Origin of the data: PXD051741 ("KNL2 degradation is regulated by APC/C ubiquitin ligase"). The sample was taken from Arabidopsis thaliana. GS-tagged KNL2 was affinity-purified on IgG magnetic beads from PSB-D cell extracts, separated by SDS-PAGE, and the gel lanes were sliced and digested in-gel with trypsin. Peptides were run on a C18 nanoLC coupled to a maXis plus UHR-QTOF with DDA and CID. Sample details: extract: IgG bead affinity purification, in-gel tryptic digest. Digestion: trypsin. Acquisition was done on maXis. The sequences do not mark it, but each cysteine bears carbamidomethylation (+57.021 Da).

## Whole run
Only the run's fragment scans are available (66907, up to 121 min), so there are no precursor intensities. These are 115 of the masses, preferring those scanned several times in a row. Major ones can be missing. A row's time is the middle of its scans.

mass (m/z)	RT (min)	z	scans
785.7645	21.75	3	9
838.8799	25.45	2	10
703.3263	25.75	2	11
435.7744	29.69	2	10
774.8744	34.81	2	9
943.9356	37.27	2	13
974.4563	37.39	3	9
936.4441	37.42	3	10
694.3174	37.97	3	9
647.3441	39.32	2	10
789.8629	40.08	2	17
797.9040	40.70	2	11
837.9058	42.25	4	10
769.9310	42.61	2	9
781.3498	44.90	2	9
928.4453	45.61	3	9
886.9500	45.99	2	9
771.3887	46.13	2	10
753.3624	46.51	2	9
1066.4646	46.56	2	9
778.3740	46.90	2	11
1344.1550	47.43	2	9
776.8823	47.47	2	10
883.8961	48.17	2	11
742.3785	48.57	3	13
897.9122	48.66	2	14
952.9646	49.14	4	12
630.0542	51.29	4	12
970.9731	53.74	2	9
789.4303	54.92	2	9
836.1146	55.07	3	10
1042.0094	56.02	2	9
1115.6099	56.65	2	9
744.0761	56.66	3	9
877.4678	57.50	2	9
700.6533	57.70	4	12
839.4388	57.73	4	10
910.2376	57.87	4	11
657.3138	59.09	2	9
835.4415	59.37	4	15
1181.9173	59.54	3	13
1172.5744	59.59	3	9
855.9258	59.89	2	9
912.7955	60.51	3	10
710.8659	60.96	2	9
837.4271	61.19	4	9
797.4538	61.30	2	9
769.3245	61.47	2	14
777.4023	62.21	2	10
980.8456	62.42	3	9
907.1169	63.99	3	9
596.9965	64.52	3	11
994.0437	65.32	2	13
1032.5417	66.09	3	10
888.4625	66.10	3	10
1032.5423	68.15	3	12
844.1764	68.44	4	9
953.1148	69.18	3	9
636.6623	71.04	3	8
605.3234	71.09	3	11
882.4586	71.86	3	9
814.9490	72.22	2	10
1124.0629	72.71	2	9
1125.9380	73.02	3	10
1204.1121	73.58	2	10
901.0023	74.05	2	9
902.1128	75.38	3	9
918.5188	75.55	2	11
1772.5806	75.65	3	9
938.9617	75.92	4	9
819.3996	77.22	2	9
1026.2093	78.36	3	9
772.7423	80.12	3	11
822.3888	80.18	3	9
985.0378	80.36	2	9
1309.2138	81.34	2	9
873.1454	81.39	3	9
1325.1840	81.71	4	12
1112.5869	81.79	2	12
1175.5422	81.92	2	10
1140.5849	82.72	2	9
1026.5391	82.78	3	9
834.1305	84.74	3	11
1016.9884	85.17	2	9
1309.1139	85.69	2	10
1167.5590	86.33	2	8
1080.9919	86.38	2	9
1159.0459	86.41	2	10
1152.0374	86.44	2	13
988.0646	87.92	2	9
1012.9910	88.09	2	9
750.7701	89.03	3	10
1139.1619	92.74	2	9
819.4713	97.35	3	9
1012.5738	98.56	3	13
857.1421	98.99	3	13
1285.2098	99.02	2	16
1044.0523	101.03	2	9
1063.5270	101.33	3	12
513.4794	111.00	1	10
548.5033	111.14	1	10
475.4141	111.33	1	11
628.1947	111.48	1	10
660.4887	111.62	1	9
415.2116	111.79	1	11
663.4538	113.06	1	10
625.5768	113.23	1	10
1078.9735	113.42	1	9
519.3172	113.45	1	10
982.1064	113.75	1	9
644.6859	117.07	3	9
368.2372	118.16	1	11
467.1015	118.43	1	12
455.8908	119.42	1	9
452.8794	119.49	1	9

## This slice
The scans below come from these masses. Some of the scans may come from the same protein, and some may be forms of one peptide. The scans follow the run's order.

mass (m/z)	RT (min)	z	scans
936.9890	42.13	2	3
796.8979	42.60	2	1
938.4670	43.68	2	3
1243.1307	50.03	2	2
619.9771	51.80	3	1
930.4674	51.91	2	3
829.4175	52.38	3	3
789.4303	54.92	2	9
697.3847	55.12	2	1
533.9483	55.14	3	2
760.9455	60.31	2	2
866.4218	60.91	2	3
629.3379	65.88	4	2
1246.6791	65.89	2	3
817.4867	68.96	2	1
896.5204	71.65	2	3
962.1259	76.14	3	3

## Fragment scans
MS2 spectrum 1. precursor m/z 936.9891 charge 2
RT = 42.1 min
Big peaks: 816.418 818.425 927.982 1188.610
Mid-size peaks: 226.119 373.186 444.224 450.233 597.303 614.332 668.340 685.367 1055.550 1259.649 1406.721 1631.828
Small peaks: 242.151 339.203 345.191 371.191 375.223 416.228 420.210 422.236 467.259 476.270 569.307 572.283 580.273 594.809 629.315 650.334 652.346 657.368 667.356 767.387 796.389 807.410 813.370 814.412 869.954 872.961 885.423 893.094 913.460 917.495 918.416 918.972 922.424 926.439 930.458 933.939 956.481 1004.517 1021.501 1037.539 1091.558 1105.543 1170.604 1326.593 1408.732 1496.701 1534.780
Peptide call: QLPQFAPSSVPASSTVEK
Assignment confidence: confident
Other contenders: none close
Protein: a variant or close relative of Importin subunit alpha-2 (IMPA2, F4JL11)
Marked peaks:
- 226.119: PQ internal
- 242.151: b2
- 339.203: b3
- 371.191: PSSV internal
- 373.186: PQF internal
- 375.223: y3
- 444.224: PQFA internal
- 450.233: b4-NH3
- 467.259: b4
- 476.270: y4
- 594.809: y12++
- 597.303: b5-NH3
- 614.332: b5
- 650.334: y6
- 657.368: a6
- 667.356: b6-H2O
- 668.340: b6-NH3
- 685.367: b6
- 807.410: y16-H2O++
- 816.418: y16++
- 818.425: y8
- 872.961: y17++
- 917.495: y9
- 927.982: p-H2O++
- 956.481: b9
- 1004.517: y10
- 1037.539: b10-H2O
- 1055.550: b10
- 1091.558: y11
- 1170.604: y12-H2O
- 1188.610: y12
- 1259.649: y13
- 1406.721: y14
- 1534.780: y15
- 1631.828: y16

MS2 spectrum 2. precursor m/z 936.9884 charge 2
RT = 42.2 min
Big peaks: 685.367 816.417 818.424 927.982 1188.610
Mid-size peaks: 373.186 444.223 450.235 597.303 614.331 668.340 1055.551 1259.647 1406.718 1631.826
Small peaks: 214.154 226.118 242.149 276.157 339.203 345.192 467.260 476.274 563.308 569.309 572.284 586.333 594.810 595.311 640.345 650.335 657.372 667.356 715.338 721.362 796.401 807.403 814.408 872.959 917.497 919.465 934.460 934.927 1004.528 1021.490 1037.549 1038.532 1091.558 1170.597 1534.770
Same precursor as scan 1 and at about the same time. Recurring here: that scan's y12, y12++, y13, y14, y15, y16, y16++ and y17++.
Peptide call: QLPQFAPSSVPASSTVEK
Assignment confidence: confident
Other contenders: none close
Protein: a variant or close relative of Importin subunit alpha-2 (IMPA2, F4JL11)
Marked peaks:
- 214.154: a2
- 226.118: PQ internal
- 242.149: b2
- 276.157: y2
- 339.203: b3
- 373.186: PQF internal
- 444.223: PQFA internal
- 450.235: b4-NH3
- 467.260: b4
- 476.274: y4
- 563.308: y5
- 586.333: a5
- 594.810: y12++
- 595.311: y12++ M+1
- 597.303: b5-NH3
- 614.331: b5
- 650.335: y6
- 657.372: a6
- 667.356: b6-H2O
- 668.340: b6-NH3
- 685.367: b6
- 816.417: y16++
- 818.424: y8
- 872.959: y17++
- 917.497: y9
- 927.982: p-H2O++
- 1004.528: y10
- 1037.549: b10-H2O
- 1038.532: b10-NH3
- 1055.551: b10
- 1091.558: y11
- 1170.597: y12-H2O
- 1188.610: y12
- 1259.647: y13
- 1406.718: y14
- 1534.770: y15
- 1631.826: y16

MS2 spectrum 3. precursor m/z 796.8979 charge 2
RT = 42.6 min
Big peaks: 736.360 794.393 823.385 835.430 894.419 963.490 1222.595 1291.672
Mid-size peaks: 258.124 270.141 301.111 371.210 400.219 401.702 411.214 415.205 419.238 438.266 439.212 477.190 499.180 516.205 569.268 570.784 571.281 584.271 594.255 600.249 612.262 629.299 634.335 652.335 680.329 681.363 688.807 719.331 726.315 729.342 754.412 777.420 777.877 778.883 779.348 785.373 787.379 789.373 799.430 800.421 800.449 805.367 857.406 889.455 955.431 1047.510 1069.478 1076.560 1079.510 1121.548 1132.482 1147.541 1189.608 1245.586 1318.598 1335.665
Peptide call: WALTNIASGTSENTK
Assignment confidence: probable
Other contenders: none close
Protein: Importin subunit alpha-2 (IMPA2, F4JL11)
Marked peaks:
- 258.124: b2
- 371.210: b3
- 400.219: ALTN internal
- 569.268: b5-NH3
- 719.331: y7-NH3
- 736.360: y7
- 805.367: y8-H2O
- 823.385: y8
- 894.419: y9
- 1121.548: y11
- 1222.595: y12
- 1335.665: y13

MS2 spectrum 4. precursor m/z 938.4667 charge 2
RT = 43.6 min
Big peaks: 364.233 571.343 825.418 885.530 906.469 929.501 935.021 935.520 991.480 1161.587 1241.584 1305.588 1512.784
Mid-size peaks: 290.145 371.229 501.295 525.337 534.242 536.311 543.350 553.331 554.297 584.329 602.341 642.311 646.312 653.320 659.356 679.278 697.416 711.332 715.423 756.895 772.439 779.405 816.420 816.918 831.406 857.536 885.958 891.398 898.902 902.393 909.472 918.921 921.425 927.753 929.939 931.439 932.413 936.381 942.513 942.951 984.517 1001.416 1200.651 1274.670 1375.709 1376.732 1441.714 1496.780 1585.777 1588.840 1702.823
Peptide call: KLESLPAM(ox)VGGVWSDDR
Assignment confidence: probable
Other contenders: none close
Protein: Importin subunit alpha-2 (IMPA2, F4JL11)
Marked peaks:
- 290.145: y2
- 371.229: b3
- 543.350: a5
- 553.331: b5-H2O
- 571.343: b5
- 891.398: y8
- 906.469: p-CH4SO++
- 929.939: p-NH3++
- 1241.584: y12-CH4SO
- 1305.588: y12
- 1441.714: y14-CH4SO
Probable second peptide in the scan: ILHHTIGLPDFSQELR, charge 2, m/z 938.50; its peaks: b3 364.233, b4 501.295, b5 602.341, b6 715.423, y6 779.405, b8 885.530, y8 991.480, y10 1161.587, y11 1274.670, y13 1512.784

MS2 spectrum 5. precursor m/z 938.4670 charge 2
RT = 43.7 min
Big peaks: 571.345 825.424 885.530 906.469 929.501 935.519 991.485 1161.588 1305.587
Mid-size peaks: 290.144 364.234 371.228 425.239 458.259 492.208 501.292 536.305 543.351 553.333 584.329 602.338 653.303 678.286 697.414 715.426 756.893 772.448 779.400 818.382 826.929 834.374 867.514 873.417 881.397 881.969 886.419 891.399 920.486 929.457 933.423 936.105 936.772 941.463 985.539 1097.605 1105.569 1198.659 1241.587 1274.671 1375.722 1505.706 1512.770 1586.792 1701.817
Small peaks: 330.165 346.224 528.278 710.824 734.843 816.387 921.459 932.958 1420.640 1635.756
Same precursor as scan 4 and at about the same time. Recurring here: that scan's b3, b5, y2, y8 and y12.
Peptide call: KLESLPAM(ox)VGGVWSDDR
Assignment confidence: confident
Other contenders: none close
Protein: Importin subunit alpha-2 (IMPA2, F4JL11)
Marked peaks:
- 290.144: y2
- 330.165: LES internal
- 371.228: b3
- 458.259: b4
- 492.208: y4
- 543.351: a5
- 553.333: b5-H2O
- 571.345: b5
- 653.303: y12++
- 678.286: y5
- 834.374: y7
- 891.399: y8
- 906.469: p-CH4SO++
- 929.457: p-H2O++
- 985.539: b9
- 1198.659: b12
- 1241.587: y12-CH4SO
- 1305.587: y12
- 1505.706: y14
- 1586.792: b15
- 1701.817: b16
Probable second peptide in the scan: ILHHTIGLPDFSQELR, charge 2, m/z 938.50; its peaks: b3 364.234, b4 501.292, b5 602.338, b6 715.426, b7 772.448, y6 779.400, b8 885.530, y8 991.485, b10 1097.605, y10 1161.588, y11 1274.671, y12 1375.722

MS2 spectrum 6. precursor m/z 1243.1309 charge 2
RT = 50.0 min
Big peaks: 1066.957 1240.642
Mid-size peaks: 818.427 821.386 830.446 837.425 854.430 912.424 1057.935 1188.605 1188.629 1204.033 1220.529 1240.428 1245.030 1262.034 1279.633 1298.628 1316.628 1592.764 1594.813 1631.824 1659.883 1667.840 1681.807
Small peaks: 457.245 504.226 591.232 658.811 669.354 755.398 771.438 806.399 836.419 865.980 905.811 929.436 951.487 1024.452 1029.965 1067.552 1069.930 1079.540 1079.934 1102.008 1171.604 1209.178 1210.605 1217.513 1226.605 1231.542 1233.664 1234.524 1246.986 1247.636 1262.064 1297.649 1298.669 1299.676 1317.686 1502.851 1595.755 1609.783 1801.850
Compared with scan 1, this peptide measures about 612.28 Da heavier. The peaks in common include that scan's y8, y12 and y16. Moved by the same mass: that scan's b2 to 854.430 (b8 here), b3 to 951.487 (b9 here), b4 to 1079.540 (b10 here), b5 to 1226.605 (b11 here), b6 to 1297.649 (b12 here).
Peptide call: EGLQANQLPQFAPSSVPASSTVEK
Assignment confidence: probable
Other contenders: none close
Protein: a variant or close relative of Importin subunit alpha-2 (IMPA2, F4JL11)
Marked peaks:
- 818.427: y8
- 836.419: b8-H2O
- 837.425: b8-NH3
- 854.430: b8
- 951.487: b9
- 1079.540: b10
- 1171.604: y12-NH3
- 1188.605: y12
- 1226.605: b11
- 1279.633: b12-H2O
- 1297.649: b12
- 1631.824: y16
- 1667.840: b16

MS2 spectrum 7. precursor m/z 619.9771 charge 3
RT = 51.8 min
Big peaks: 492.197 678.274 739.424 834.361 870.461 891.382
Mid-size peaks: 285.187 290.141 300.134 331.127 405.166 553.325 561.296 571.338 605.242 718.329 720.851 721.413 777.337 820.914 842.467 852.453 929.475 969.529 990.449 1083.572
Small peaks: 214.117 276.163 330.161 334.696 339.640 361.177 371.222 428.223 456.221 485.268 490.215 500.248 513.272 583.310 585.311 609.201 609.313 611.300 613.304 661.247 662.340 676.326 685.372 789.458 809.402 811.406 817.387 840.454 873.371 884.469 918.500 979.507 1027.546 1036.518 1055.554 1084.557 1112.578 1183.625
Peptide call: unassigned

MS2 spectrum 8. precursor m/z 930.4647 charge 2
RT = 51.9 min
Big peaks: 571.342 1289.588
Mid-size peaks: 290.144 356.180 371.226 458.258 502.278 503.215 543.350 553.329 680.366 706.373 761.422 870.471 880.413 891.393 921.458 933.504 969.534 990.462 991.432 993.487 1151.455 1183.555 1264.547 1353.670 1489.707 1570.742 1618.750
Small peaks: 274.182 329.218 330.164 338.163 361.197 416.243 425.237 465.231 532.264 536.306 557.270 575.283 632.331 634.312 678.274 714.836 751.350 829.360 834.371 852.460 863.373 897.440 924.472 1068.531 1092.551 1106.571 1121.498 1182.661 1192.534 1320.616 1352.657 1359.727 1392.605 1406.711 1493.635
Relative to scan 4, this peptide measures about 16.00 Da lighter. Shared peaks include scan 4's b3, b5, y2 and y8. Shifted by that mass: that scan's y12 to 1289.588.
Peptide call: KLESLPAMVGGVWSDDR
Assignment confidence: probable
Other contenders: none close
Protein: Importin subunit alpha-2 (IMPA2, F4JL11)
Marked peaks:
- 290.144: y2
- 330.164: LES internal
- 371.226: b3
- 458.258: b4
- 543.350: a5
- 553.329: b5-H2O
- 571.342: b5
- 678.274: y5
- 834.371: y7
- 852.460: b8-H2O
- 870.471: b8
- 891.393: y8
- 921.458: p-H2O++
- 969.534: b9
- 990.462: y9
- 1121.498: y10
- 1182.661: b12
- 1192.534: y11
- 1289.588: y12
- 1489.707: y14
- 1618.750: y15
Probable second peptide in the scan: SLYTQLCQDDMPMVR, charge 2, m/z 928.92; its peaks: b4 465.231, y4 502.278, b6 706.373, y7 863.373, y8 991.432, y9 1151.455, y10 1264.547, y11 1392.605

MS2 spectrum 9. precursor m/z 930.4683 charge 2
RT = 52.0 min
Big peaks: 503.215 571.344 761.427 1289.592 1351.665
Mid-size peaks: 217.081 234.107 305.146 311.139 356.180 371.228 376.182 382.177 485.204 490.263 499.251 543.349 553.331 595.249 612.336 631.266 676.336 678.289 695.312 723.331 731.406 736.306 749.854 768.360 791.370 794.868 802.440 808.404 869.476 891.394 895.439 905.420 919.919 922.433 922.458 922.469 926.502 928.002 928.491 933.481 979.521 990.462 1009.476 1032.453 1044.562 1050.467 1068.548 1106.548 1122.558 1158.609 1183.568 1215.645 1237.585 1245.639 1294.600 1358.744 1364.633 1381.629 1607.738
Same precursor as scan 8 and at about the same time. Shared peaks include scan 8's b3, b5, y5, y8, y9 and y12.
Peptide call: KLESLPAMVGGVWSDDR
Assignment confidence: probable
Other contenders: none close
Protein: Importin subunit alpha-2 (IMPA2, F4JL11)
Marked peaks:
- 371.228: b3
- 543.349: a5
- 553.331: b5-H2O
- 571.344: b5
- 678.289: y5
- 891.394: y8
- 990.462: y9
- 1289.592: y12
Probable second peptide in the scan: YFANQALNSIDGSTAAQS, charge 2, m/z 929.43; its peaks: y2 234.107, y3 305.146, b2 311.139, y4 376.182, b3 382.177, b6 695.312, y8 736.306, b9 1009.476, y11 1050.467, b10 1122.558, b11 1237.585, b12 1294.600, b13 1381.629

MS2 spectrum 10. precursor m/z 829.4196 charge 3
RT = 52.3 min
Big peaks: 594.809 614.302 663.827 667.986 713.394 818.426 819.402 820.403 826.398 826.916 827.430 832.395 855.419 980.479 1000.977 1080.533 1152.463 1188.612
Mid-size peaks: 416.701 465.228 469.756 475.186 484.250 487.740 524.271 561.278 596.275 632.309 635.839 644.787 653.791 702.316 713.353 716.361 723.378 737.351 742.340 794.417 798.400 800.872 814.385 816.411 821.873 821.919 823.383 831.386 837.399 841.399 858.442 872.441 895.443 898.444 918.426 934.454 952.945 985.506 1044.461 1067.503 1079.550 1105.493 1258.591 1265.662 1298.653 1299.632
Relative to scan 6, the neutral mass is about 0.99 Da heavier. Shared peaks include scan 6's y8 and y12. Moved by the same mass: scan 6's b8 to 855.419, b10 to 1080.533, b12 to 1298.653.
Peptide call: EGLQAN(deam)QLPQFAPSSVPASSTVEK
Assignment confidence: possible
Other contenders: none close
Protein: a variant or close relative of Importin subunit alpha-2 (IMPA2, F4JL11), if the peptide is right
Marked peaks:
- 594.809: y12++
- 596.275: b6-H2O
- 742.340: b7
- 816.411: y16++
- 818.426: y8
- 827.430: a8
- 855.419: b8
- 934.454: b9-H2O
- 985.506: y19-H2O++
- 1080.533: b10
- 1188.612: y12
- 1298.653: b12

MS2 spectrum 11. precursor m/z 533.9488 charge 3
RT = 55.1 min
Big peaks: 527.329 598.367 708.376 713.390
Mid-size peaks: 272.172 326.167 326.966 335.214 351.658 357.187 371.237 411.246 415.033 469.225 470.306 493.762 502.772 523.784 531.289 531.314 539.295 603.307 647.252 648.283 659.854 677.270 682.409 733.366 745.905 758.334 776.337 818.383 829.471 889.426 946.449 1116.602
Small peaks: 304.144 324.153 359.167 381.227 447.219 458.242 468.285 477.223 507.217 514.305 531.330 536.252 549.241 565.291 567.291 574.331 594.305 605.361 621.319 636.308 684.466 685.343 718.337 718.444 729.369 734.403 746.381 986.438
Peptide call: SPPIEEVIDAGVVPR + a sodium ion in place of a proton (+21.982 Da) (site open)
Assignment confidence: probable
Other contenders: none close
Protein: Importin subunit alpha-2 (IMPA2, F4JL11)
Marked peaks:
- 272.172: y2
- 371.237: y3
- 470.306: y4
- 527.329: y5
- 594.305: y11-H2O++
- 598.367: y6
- 603.307: y11++
- 659.854: y12++
- 708.376: y13++
- 713.390: y7

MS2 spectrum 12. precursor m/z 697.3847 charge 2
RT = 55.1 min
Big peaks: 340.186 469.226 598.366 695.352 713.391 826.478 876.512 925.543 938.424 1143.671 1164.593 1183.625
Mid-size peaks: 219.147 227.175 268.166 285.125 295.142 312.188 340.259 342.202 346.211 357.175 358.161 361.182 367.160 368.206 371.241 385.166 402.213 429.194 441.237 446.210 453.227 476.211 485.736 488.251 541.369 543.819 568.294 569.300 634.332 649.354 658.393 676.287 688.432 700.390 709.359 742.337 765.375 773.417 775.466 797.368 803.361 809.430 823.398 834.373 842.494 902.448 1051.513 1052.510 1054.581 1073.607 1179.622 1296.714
Against scan 11, this peptide measures about 206.07 Da lighter. Recurring here: scan 11's y3, y6 and y7.
Peptide call: PIEEVIDAGVVPR
Assignment confidence: confident
Other contenders: none close
Protein: Importin subunit alpha-2 (IMPA2, F4JL11)
Marked peaks:
- 312.188: a3
- 340.186: b3
- 342.202: EVI internal
- 357.175: IDAG internal
- 358.161: EEV internal
- 371.241: y3
- 469.226: b4
- 568.294: b5
- 598.366: y6
- 713.391: y7
- 826.478: y8
- 925.543: y9
- 1054.581: y10
- 1183.625: y11
- 1296.714: y12

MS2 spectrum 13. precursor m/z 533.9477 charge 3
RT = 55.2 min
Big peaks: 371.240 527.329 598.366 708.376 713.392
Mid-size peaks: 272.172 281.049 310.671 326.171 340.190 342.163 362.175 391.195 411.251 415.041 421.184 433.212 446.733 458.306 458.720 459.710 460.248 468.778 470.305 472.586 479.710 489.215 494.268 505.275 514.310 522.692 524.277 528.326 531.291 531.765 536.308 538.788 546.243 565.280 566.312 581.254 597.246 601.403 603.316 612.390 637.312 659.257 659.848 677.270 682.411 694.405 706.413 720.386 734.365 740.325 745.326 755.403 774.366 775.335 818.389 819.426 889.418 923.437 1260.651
Same precursor as scan 11 and at about the same time. A modification may sit on another residue here, which would move the fragments between the two sites. The peaks in common include that scan's y3, y4, y5, y6, y7, y11++, y12++ and y13++.
Peptide call: SPPIEEVIDAGVVPR + a sodium ion in place of a proton (+21.982 Da) (site open)
Assignment confidence: probable
Other contenders: none close
Protein: Importin subunit alpha-2 (IMPA2, F4JL11)
Marked peaks:
- 272.172: y2
- 371.240: y3
- 470.305: y4
- 472.586: y13+++
- 524.277: b5
- 527.329: y5
- 538.788: y10++
- 598.366: y6
- 603.316: y11++
- 659.848: y12++
- 708.376: y13++
- 713.392: y7
- 774.366: b7

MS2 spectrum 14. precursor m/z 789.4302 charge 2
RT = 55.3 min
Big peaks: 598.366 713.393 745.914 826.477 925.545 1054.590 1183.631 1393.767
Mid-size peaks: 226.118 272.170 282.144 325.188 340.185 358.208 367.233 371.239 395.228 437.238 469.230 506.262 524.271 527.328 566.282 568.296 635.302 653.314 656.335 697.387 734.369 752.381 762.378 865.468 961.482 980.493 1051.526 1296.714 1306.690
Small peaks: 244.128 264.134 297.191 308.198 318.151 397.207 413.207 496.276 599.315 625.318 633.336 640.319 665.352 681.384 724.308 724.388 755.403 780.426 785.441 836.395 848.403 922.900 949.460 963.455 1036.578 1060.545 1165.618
Compared with scan 13, this peptide measures about 21.98 Da lighter. Shared peaks include scan 13's b5, y2, y3, y5, y6 and y7. Moved by the same mass, divided by the ion's charge: scan 13's b7 to 752.381, y13++ to 697.387.
Peptide call: SPPIEEVIDAGVVPR
Assignment confidence: confident
Other contenders: none close
Protein: Importin subunit alpha-2 (IMPA2, F4JL11)
Marked peaks:
- 264.134: b3-H2O
- 272.170: y2
- 282.144: b3
- 308.198: PPI internal
- 340.185: PIE internal
- 367.233: a4
- 371.239: y3
- 395.228: b4
- 437.238: PPIE internal
- 469.230: PIEE internal
- 496.276: a5
- 506.262: b5-H2O
- 524.271: b5
- 527.328: y5
- 566.282: PPIEE internal
- 568.296: PIEEV internal
- 598.366: y6
- 625.318: a6
- 635.302: b6-H2O
- 653.314: b6
- 665.352: PPIEEV internal
- 681.384: PIEEVI internal
- 697.387: y13++
- 713.393: y7
- 724.388: a7
- 734.369: b7-H2O
- 745.914: y14++
- 752.381: b7
- 780.426: p-H2O++
- 826.477: y8
- 865.468: b8
- 925.545: y9
- 980.493: b9
- 1036.578: y10-H2O
- 1051.526: b10
- 1054.590: y10
- 1165.618: y11-H2O
- 1183.631: y11
- 1296.714: y12
- 1306.690: b13
- 1393.767: y13

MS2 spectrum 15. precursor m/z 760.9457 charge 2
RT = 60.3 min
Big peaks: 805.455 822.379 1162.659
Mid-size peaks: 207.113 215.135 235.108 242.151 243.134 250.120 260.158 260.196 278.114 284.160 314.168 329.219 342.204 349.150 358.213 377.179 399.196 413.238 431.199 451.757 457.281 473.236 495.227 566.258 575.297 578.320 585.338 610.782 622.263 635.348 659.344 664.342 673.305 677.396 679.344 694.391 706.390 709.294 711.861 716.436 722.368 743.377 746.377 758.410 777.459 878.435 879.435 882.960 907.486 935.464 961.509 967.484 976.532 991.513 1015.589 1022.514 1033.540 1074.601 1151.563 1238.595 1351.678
Peptide call: VVIEHGAVPIFVQL
Assignment confidence: confident
Other contenders: none close
Protein: Importin subunit alpha-2 (IMPA2, F4JL11)
Marked peaks:
- 242.151: y2-H2O
- 243.134: y2-NH3
- 260.158: y2
- 342.204: y3-NH3
- 358.213: PIF internal
- 451.757: b9++
- 457.281: VPIF internal
- 578.320: b5
- 585.338: PIFVQ internal
- 635.348: b6
- 706.390: b7
- 716.436: y6
- 777.459: a8
- 805.455: b8
- 1015.589: b10
- 1162.659: b11

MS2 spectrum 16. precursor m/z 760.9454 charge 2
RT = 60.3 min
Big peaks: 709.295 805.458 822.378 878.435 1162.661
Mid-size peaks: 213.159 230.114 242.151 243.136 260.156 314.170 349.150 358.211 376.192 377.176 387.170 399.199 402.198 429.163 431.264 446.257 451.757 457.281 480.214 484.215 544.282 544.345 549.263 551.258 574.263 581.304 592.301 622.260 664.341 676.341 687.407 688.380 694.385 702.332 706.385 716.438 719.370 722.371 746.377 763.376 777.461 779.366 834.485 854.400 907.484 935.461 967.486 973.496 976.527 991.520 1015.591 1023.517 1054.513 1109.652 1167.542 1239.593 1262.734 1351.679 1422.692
The same precursor as scan 15 and at about the same time. Recurring here: that scan's b7, b8, b9++, b10, b11, y2 and y6.
Peptide call: VVIEHGAVPIFVQL
Assignment confidence: probable
Other contenders: none close
Protein: Importin subunit alpha-2 (IMPA2, F4JL11)
Marked peaks:
- 242.151: y2-H2O
- 243.136: y2-NH3
- 260.156: y2
- 358.211: PIF internal
- 451.757: b9++
- 457.281: VPIF internal
- 688.380: b7-H2O
- 706.385: b7
- 716.438: y6
- 777.461: a8
- 805.458: b8
- 1015.591: b10
- 1162.661: b11

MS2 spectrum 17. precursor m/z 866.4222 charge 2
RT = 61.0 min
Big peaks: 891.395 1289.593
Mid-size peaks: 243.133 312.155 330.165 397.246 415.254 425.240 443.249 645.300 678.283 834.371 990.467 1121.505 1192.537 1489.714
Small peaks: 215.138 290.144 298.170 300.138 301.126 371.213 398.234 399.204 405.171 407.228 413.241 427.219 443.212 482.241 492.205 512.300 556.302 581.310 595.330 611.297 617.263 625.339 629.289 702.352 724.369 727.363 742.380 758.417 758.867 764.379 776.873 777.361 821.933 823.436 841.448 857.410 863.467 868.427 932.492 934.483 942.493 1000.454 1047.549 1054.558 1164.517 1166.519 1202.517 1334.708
Relative to scan 8, this peptide measures about 128.09 Da lighter. Recurring here: scan 8's y5, y7, y8, y9, y10, y11, y12 and y14. Moved by the same mass: scan 8's b3 to 243.133 (b2 here), b4 to 330.165 (b3 here), b5 to 443.249 (b4 here), b8 to 742.380 (b7 here), b9 to 841.448 (b8 here).
Peptide call: LESLPAMVGGVWSDDR
Assignment confidence: confident
Other contenders: none close
Protein: Importin subunit alpha-2 (IMPA2, F4JL11)
Marked peaks:
- 215.138: a2
- 243.133: b2
- 290.144: y2
- 300.138: PAM internal
- 312.155: b3-H2O
- 330.165: b3
- 399.204: PAMV internal
- 405.171: y3
- 415.254: a4
- 425.240: b4-H2O
- 427.219: ESLP internal
- 443.249: b4
- 492.205: y4
- 645.300: y12++
- 678.283: y5
- 724.369: b7-H2O
- 742.380: b7
- 823.436: b8-H2O
- 834.371: y7
- 841.448: b8
- 857.410: p-H2O++
- 891.395: y8
- 990.467: y9
- 1054.558: b11
- 1121.505: y10
- 1192.537: y11
- 1289.593: y12
- 1489.714: y14

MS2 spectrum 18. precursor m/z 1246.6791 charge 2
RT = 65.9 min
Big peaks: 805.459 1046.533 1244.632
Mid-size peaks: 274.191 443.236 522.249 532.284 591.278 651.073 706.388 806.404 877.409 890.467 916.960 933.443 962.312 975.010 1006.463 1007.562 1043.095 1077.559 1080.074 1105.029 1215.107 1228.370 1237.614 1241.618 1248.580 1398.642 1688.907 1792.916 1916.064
Peptide call: VVIEHGAVPIFVQLLASQSDDVR
Assignment confidence: possible
Other contenders: none close
Protein: Importin subunit alpha-2 (IMPA2, F4JL11), if the peptide is right
Marked peaks:
- 274.191: y2
- 591.278: y5
- 706.388: b7
- 805.459: b8
- 877.409: y8

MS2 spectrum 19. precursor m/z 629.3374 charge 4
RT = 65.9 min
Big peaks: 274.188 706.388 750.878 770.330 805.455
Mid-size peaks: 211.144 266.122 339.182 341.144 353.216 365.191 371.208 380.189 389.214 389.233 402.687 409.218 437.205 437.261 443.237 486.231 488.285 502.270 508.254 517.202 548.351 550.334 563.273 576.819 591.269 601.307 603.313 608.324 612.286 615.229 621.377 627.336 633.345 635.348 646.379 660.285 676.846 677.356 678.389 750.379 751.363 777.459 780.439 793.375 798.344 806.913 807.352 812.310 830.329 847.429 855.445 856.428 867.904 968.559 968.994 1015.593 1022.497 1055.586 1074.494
Peptide call: VVIEHGAVPIFVQLLASQSDDVR and a sodium ion in place of a proton (+21.982 Da), position not fixed by the fragments
Assignment confidence: possible
Other contenders: none close
Protein: Importin subunit alpha-2 (IMPA2, F4JL11), if the peptide is right
Marked peaks:
- 211.144: PI internal
- 274.188: y2
- 365.191: HGAV internal
- 371.208: y3-H2O
- 389.214: y3
- 488.285: IFVQ internal
- 563.273: y10++
- 635.348: b6
- 676.846: y12++
- 678.389: a7
- 706.388: b7
- 750.379: y13++
- 750.878: y13++ M+1
- 777.459: a8
- 805.455: b8
- 806.913: y14++
- 855.445: y15++
- 968.994: y18++
- 1015.593: b10

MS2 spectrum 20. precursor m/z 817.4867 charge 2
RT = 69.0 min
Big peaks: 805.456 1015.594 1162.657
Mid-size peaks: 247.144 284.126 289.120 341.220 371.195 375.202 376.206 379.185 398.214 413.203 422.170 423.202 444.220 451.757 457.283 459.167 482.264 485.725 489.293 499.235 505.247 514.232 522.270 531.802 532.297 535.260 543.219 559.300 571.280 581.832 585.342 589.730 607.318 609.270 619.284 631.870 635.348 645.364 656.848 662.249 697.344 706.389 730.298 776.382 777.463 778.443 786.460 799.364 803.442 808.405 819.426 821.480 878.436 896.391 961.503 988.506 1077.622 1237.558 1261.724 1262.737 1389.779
Relative to scan 15, this peptide measures about 113.08 Da heavier. The peaks in common include scan 15's b6, b7, b8, b9++, b10 and b11.
Peptide call: VVIEHGAVPIFVQLL
Assignment confidence: confident
Other contenders: none close
Protein: Importin subunit alpha-2 (IMPA2, F4JL11)
Marked peaks:
- 341.220: VQL internal
- 375.202: FVQ internal
- 451.757: b9++
- 457.283: VPIF internal
- 581.832: b11++
- 585.342: PIFVQ internal
- 635.348: b6
- 706.389: b7
- 777.463: a8
- 805.456: b8
- 1015.594: b10
- 1162.657: b11
- 1261.724: b12
- 1262.737: b12 M+1
- 1389.779: b13

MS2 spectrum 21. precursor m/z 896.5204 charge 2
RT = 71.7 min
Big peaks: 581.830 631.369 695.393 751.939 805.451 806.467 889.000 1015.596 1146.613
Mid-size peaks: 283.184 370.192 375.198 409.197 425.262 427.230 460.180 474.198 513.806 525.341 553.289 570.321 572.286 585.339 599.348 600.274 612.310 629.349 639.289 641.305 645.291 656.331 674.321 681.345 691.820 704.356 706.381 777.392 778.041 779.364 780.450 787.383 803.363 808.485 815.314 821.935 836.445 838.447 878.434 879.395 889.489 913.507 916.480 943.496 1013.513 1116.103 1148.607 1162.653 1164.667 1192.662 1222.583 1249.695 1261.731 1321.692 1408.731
Relative to scan 20, the neutral mass is about 158.07 Da heavier. Shared peaks include that scan's b7, b8, b10, b11, b11++ and b12.
Peptide call: VVIEHGAVPIFVQLLAS
Assignment confidence: confident
Other contenders: none close
Protein: Importin subunit alpha-2 (IMPA2, F4JL11)
Marked peaks:
- 375.198: FVQ internal
- 581.830: b11++
- 585.339: PIFVQ internal
- 631.369: b12++
- 695.393: b13++
- 706.381: b7
- 751.939: b14++
- 805.451: b8
- 808.485: b15++
- 1015.596: b10
- 1162.653: b11
- 1261.731: b12

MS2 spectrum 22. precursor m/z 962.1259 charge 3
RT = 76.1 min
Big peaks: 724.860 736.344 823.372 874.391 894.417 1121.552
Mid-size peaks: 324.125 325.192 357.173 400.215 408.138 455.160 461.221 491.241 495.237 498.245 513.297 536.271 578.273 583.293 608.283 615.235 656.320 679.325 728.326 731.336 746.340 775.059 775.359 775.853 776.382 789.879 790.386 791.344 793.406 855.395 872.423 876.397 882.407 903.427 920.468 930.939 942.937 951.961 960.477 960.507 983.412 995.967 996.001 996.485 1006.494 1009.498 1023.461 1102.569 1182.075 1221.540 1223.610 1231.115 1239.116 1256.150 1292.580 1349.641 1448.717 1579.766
Relative to scan 3, the neutral mass is about 1291.57 Da heavier. Recurring here: scan 3's y7, y8, y9 and y11.
Peptide call: EDYPQLQFEAAWALTNIASGTSENTK
Assignment confidence: probable
Other contenders: none close
Protein: Importin subunit alpha-2 (IMPA2, F4JL11)
Marked peaks:
- 400.215: ALTN internal
- 408.138: b3
- 491.241: y4
- 578.273: y5
- 615.235: b5-H2O
- 679.325: y6
- 728.326: b6-H2O
- 736.344: y7
- 746.340: b6
- 823.372: y8
- 874.391: b7
- 876.397: y9-H2O
- 894.417: y9
- 1121.552: y11
- 1182.075: y22-NH3++
- 1221.540: b10
- 1239.116: y23++
- 1292.580: b11

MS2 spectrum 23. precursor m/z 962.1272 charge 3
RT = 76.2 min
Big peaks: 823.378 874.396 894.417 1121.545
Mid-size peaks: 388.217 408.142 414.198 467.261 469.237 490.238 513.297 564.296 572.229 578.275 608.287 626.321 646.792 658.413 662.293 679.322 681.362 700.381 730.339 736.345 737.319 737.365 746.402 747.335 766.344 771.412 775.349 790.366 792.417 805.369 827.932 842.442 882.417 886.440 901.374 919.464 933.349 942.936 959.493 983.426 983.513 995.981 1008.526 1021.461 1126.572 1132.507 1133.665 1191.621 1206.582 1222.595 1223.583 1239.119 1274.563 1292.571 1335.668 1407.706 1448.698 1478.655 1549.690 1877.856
Same precursor as scan 22 and at about the same time. The peaks in common include that scan's b11, y5, y6, y7, y8, y9, y11 and y23++.
Peptide call: EDYPQLQFEAAWALTNIASGTSENTK
Assignment confidence: confident
Other contenders: none close
Protein: Importin subunit alpha-2 (IMPA2, F4JL11)
Marked peaks:
- 408.142: b3
- 467.261: PQLQ internal
- 578.275: y5
- 662.293: y6-NH3
- 679.322: y6
- 736.345: y7
- 805.369: y8-H2O
- 823.378: y8
- 874.396: b7
- 894.417: y9
- 1021.461: b8
- 1121.545: y11
- 1126.572: y21++
- 1132.507: b9-H2O
- 1222.595: y12
- 1239.119: y23++
- 1274.563: b11-H2O
- 1292.571: b11
- 1335.668: y13
- 1478.655: b12
- 1549.690: b13
- 1877.856: b16

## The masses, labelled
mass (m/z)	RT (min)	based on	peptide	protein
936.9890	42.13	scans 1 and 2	QLPQFAPSSVPASSTVEK	a variant or close relative of IMPA2
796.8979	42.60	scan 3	WALTNIASGTSENTK	IMPA2
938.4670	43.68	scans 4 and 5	KLESLPAM(ox)VGGVWSDDR	IMPA2
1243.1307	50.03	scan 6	EGLQANQLPQFAPSSVPASSTVEK	a variant or close relative of IMPA2
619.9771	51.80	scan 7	unknown	-
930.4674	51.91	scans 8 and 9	KLESLPAMVGGVWSDDR	IMPA2
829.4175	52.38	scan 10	EGLQAN(deam)QLPQFAPSSVPASSTVEK (uncertain)	a variant or close relative of IMPA2, if the peptide is right
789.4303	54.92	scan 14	SPPIEEVIDAGVVPR	IMPA2
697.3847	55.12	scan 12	PIEEVIDAGVVPR	IMPA2
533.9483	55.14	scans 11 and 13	SPPIEEVIDAGVVPR with a sodium ion in place of a proton (+21.982 Da) (unlocalised)	IMPA2
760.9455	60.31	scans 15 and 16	VVIEHGAVPIFVQL	IMPA2
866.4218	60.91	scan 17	LESLPAMVGGVWSDDR	IMPA2
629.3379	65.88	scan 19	VVIEHGAVPIFVQLLASQSDDVR with a sodium ion in place of a proton (+21.982 Da); the site is not settled (only a guess)	IMPA2, if the peptide is right
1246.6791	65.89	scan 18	VVIEHGAVPIFVQLLASQSDDVR (uncertain)	IMPA2, if the peptide is right
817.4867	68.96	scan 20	VVIEHGAVPIFVQLL	IMPA2
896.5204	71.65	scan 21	VVIEHGAVPIFVQLLAS	IMPA2
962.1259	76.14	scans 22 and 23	EDYPQLQFEAAWALTNIASGTSENTK	IMPA2

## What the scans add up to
- Scans 1, 2, 3, 4, 5, 6, 8, 9, 11, 12, 13, 14, 15, 16, 17, 20, 21, 22 and 23: 11 peptides of Importin subunit alpha-2 (IMPA2, F4JL11) or of its close relatives. Scans 10, 18 and 19 may belong here too.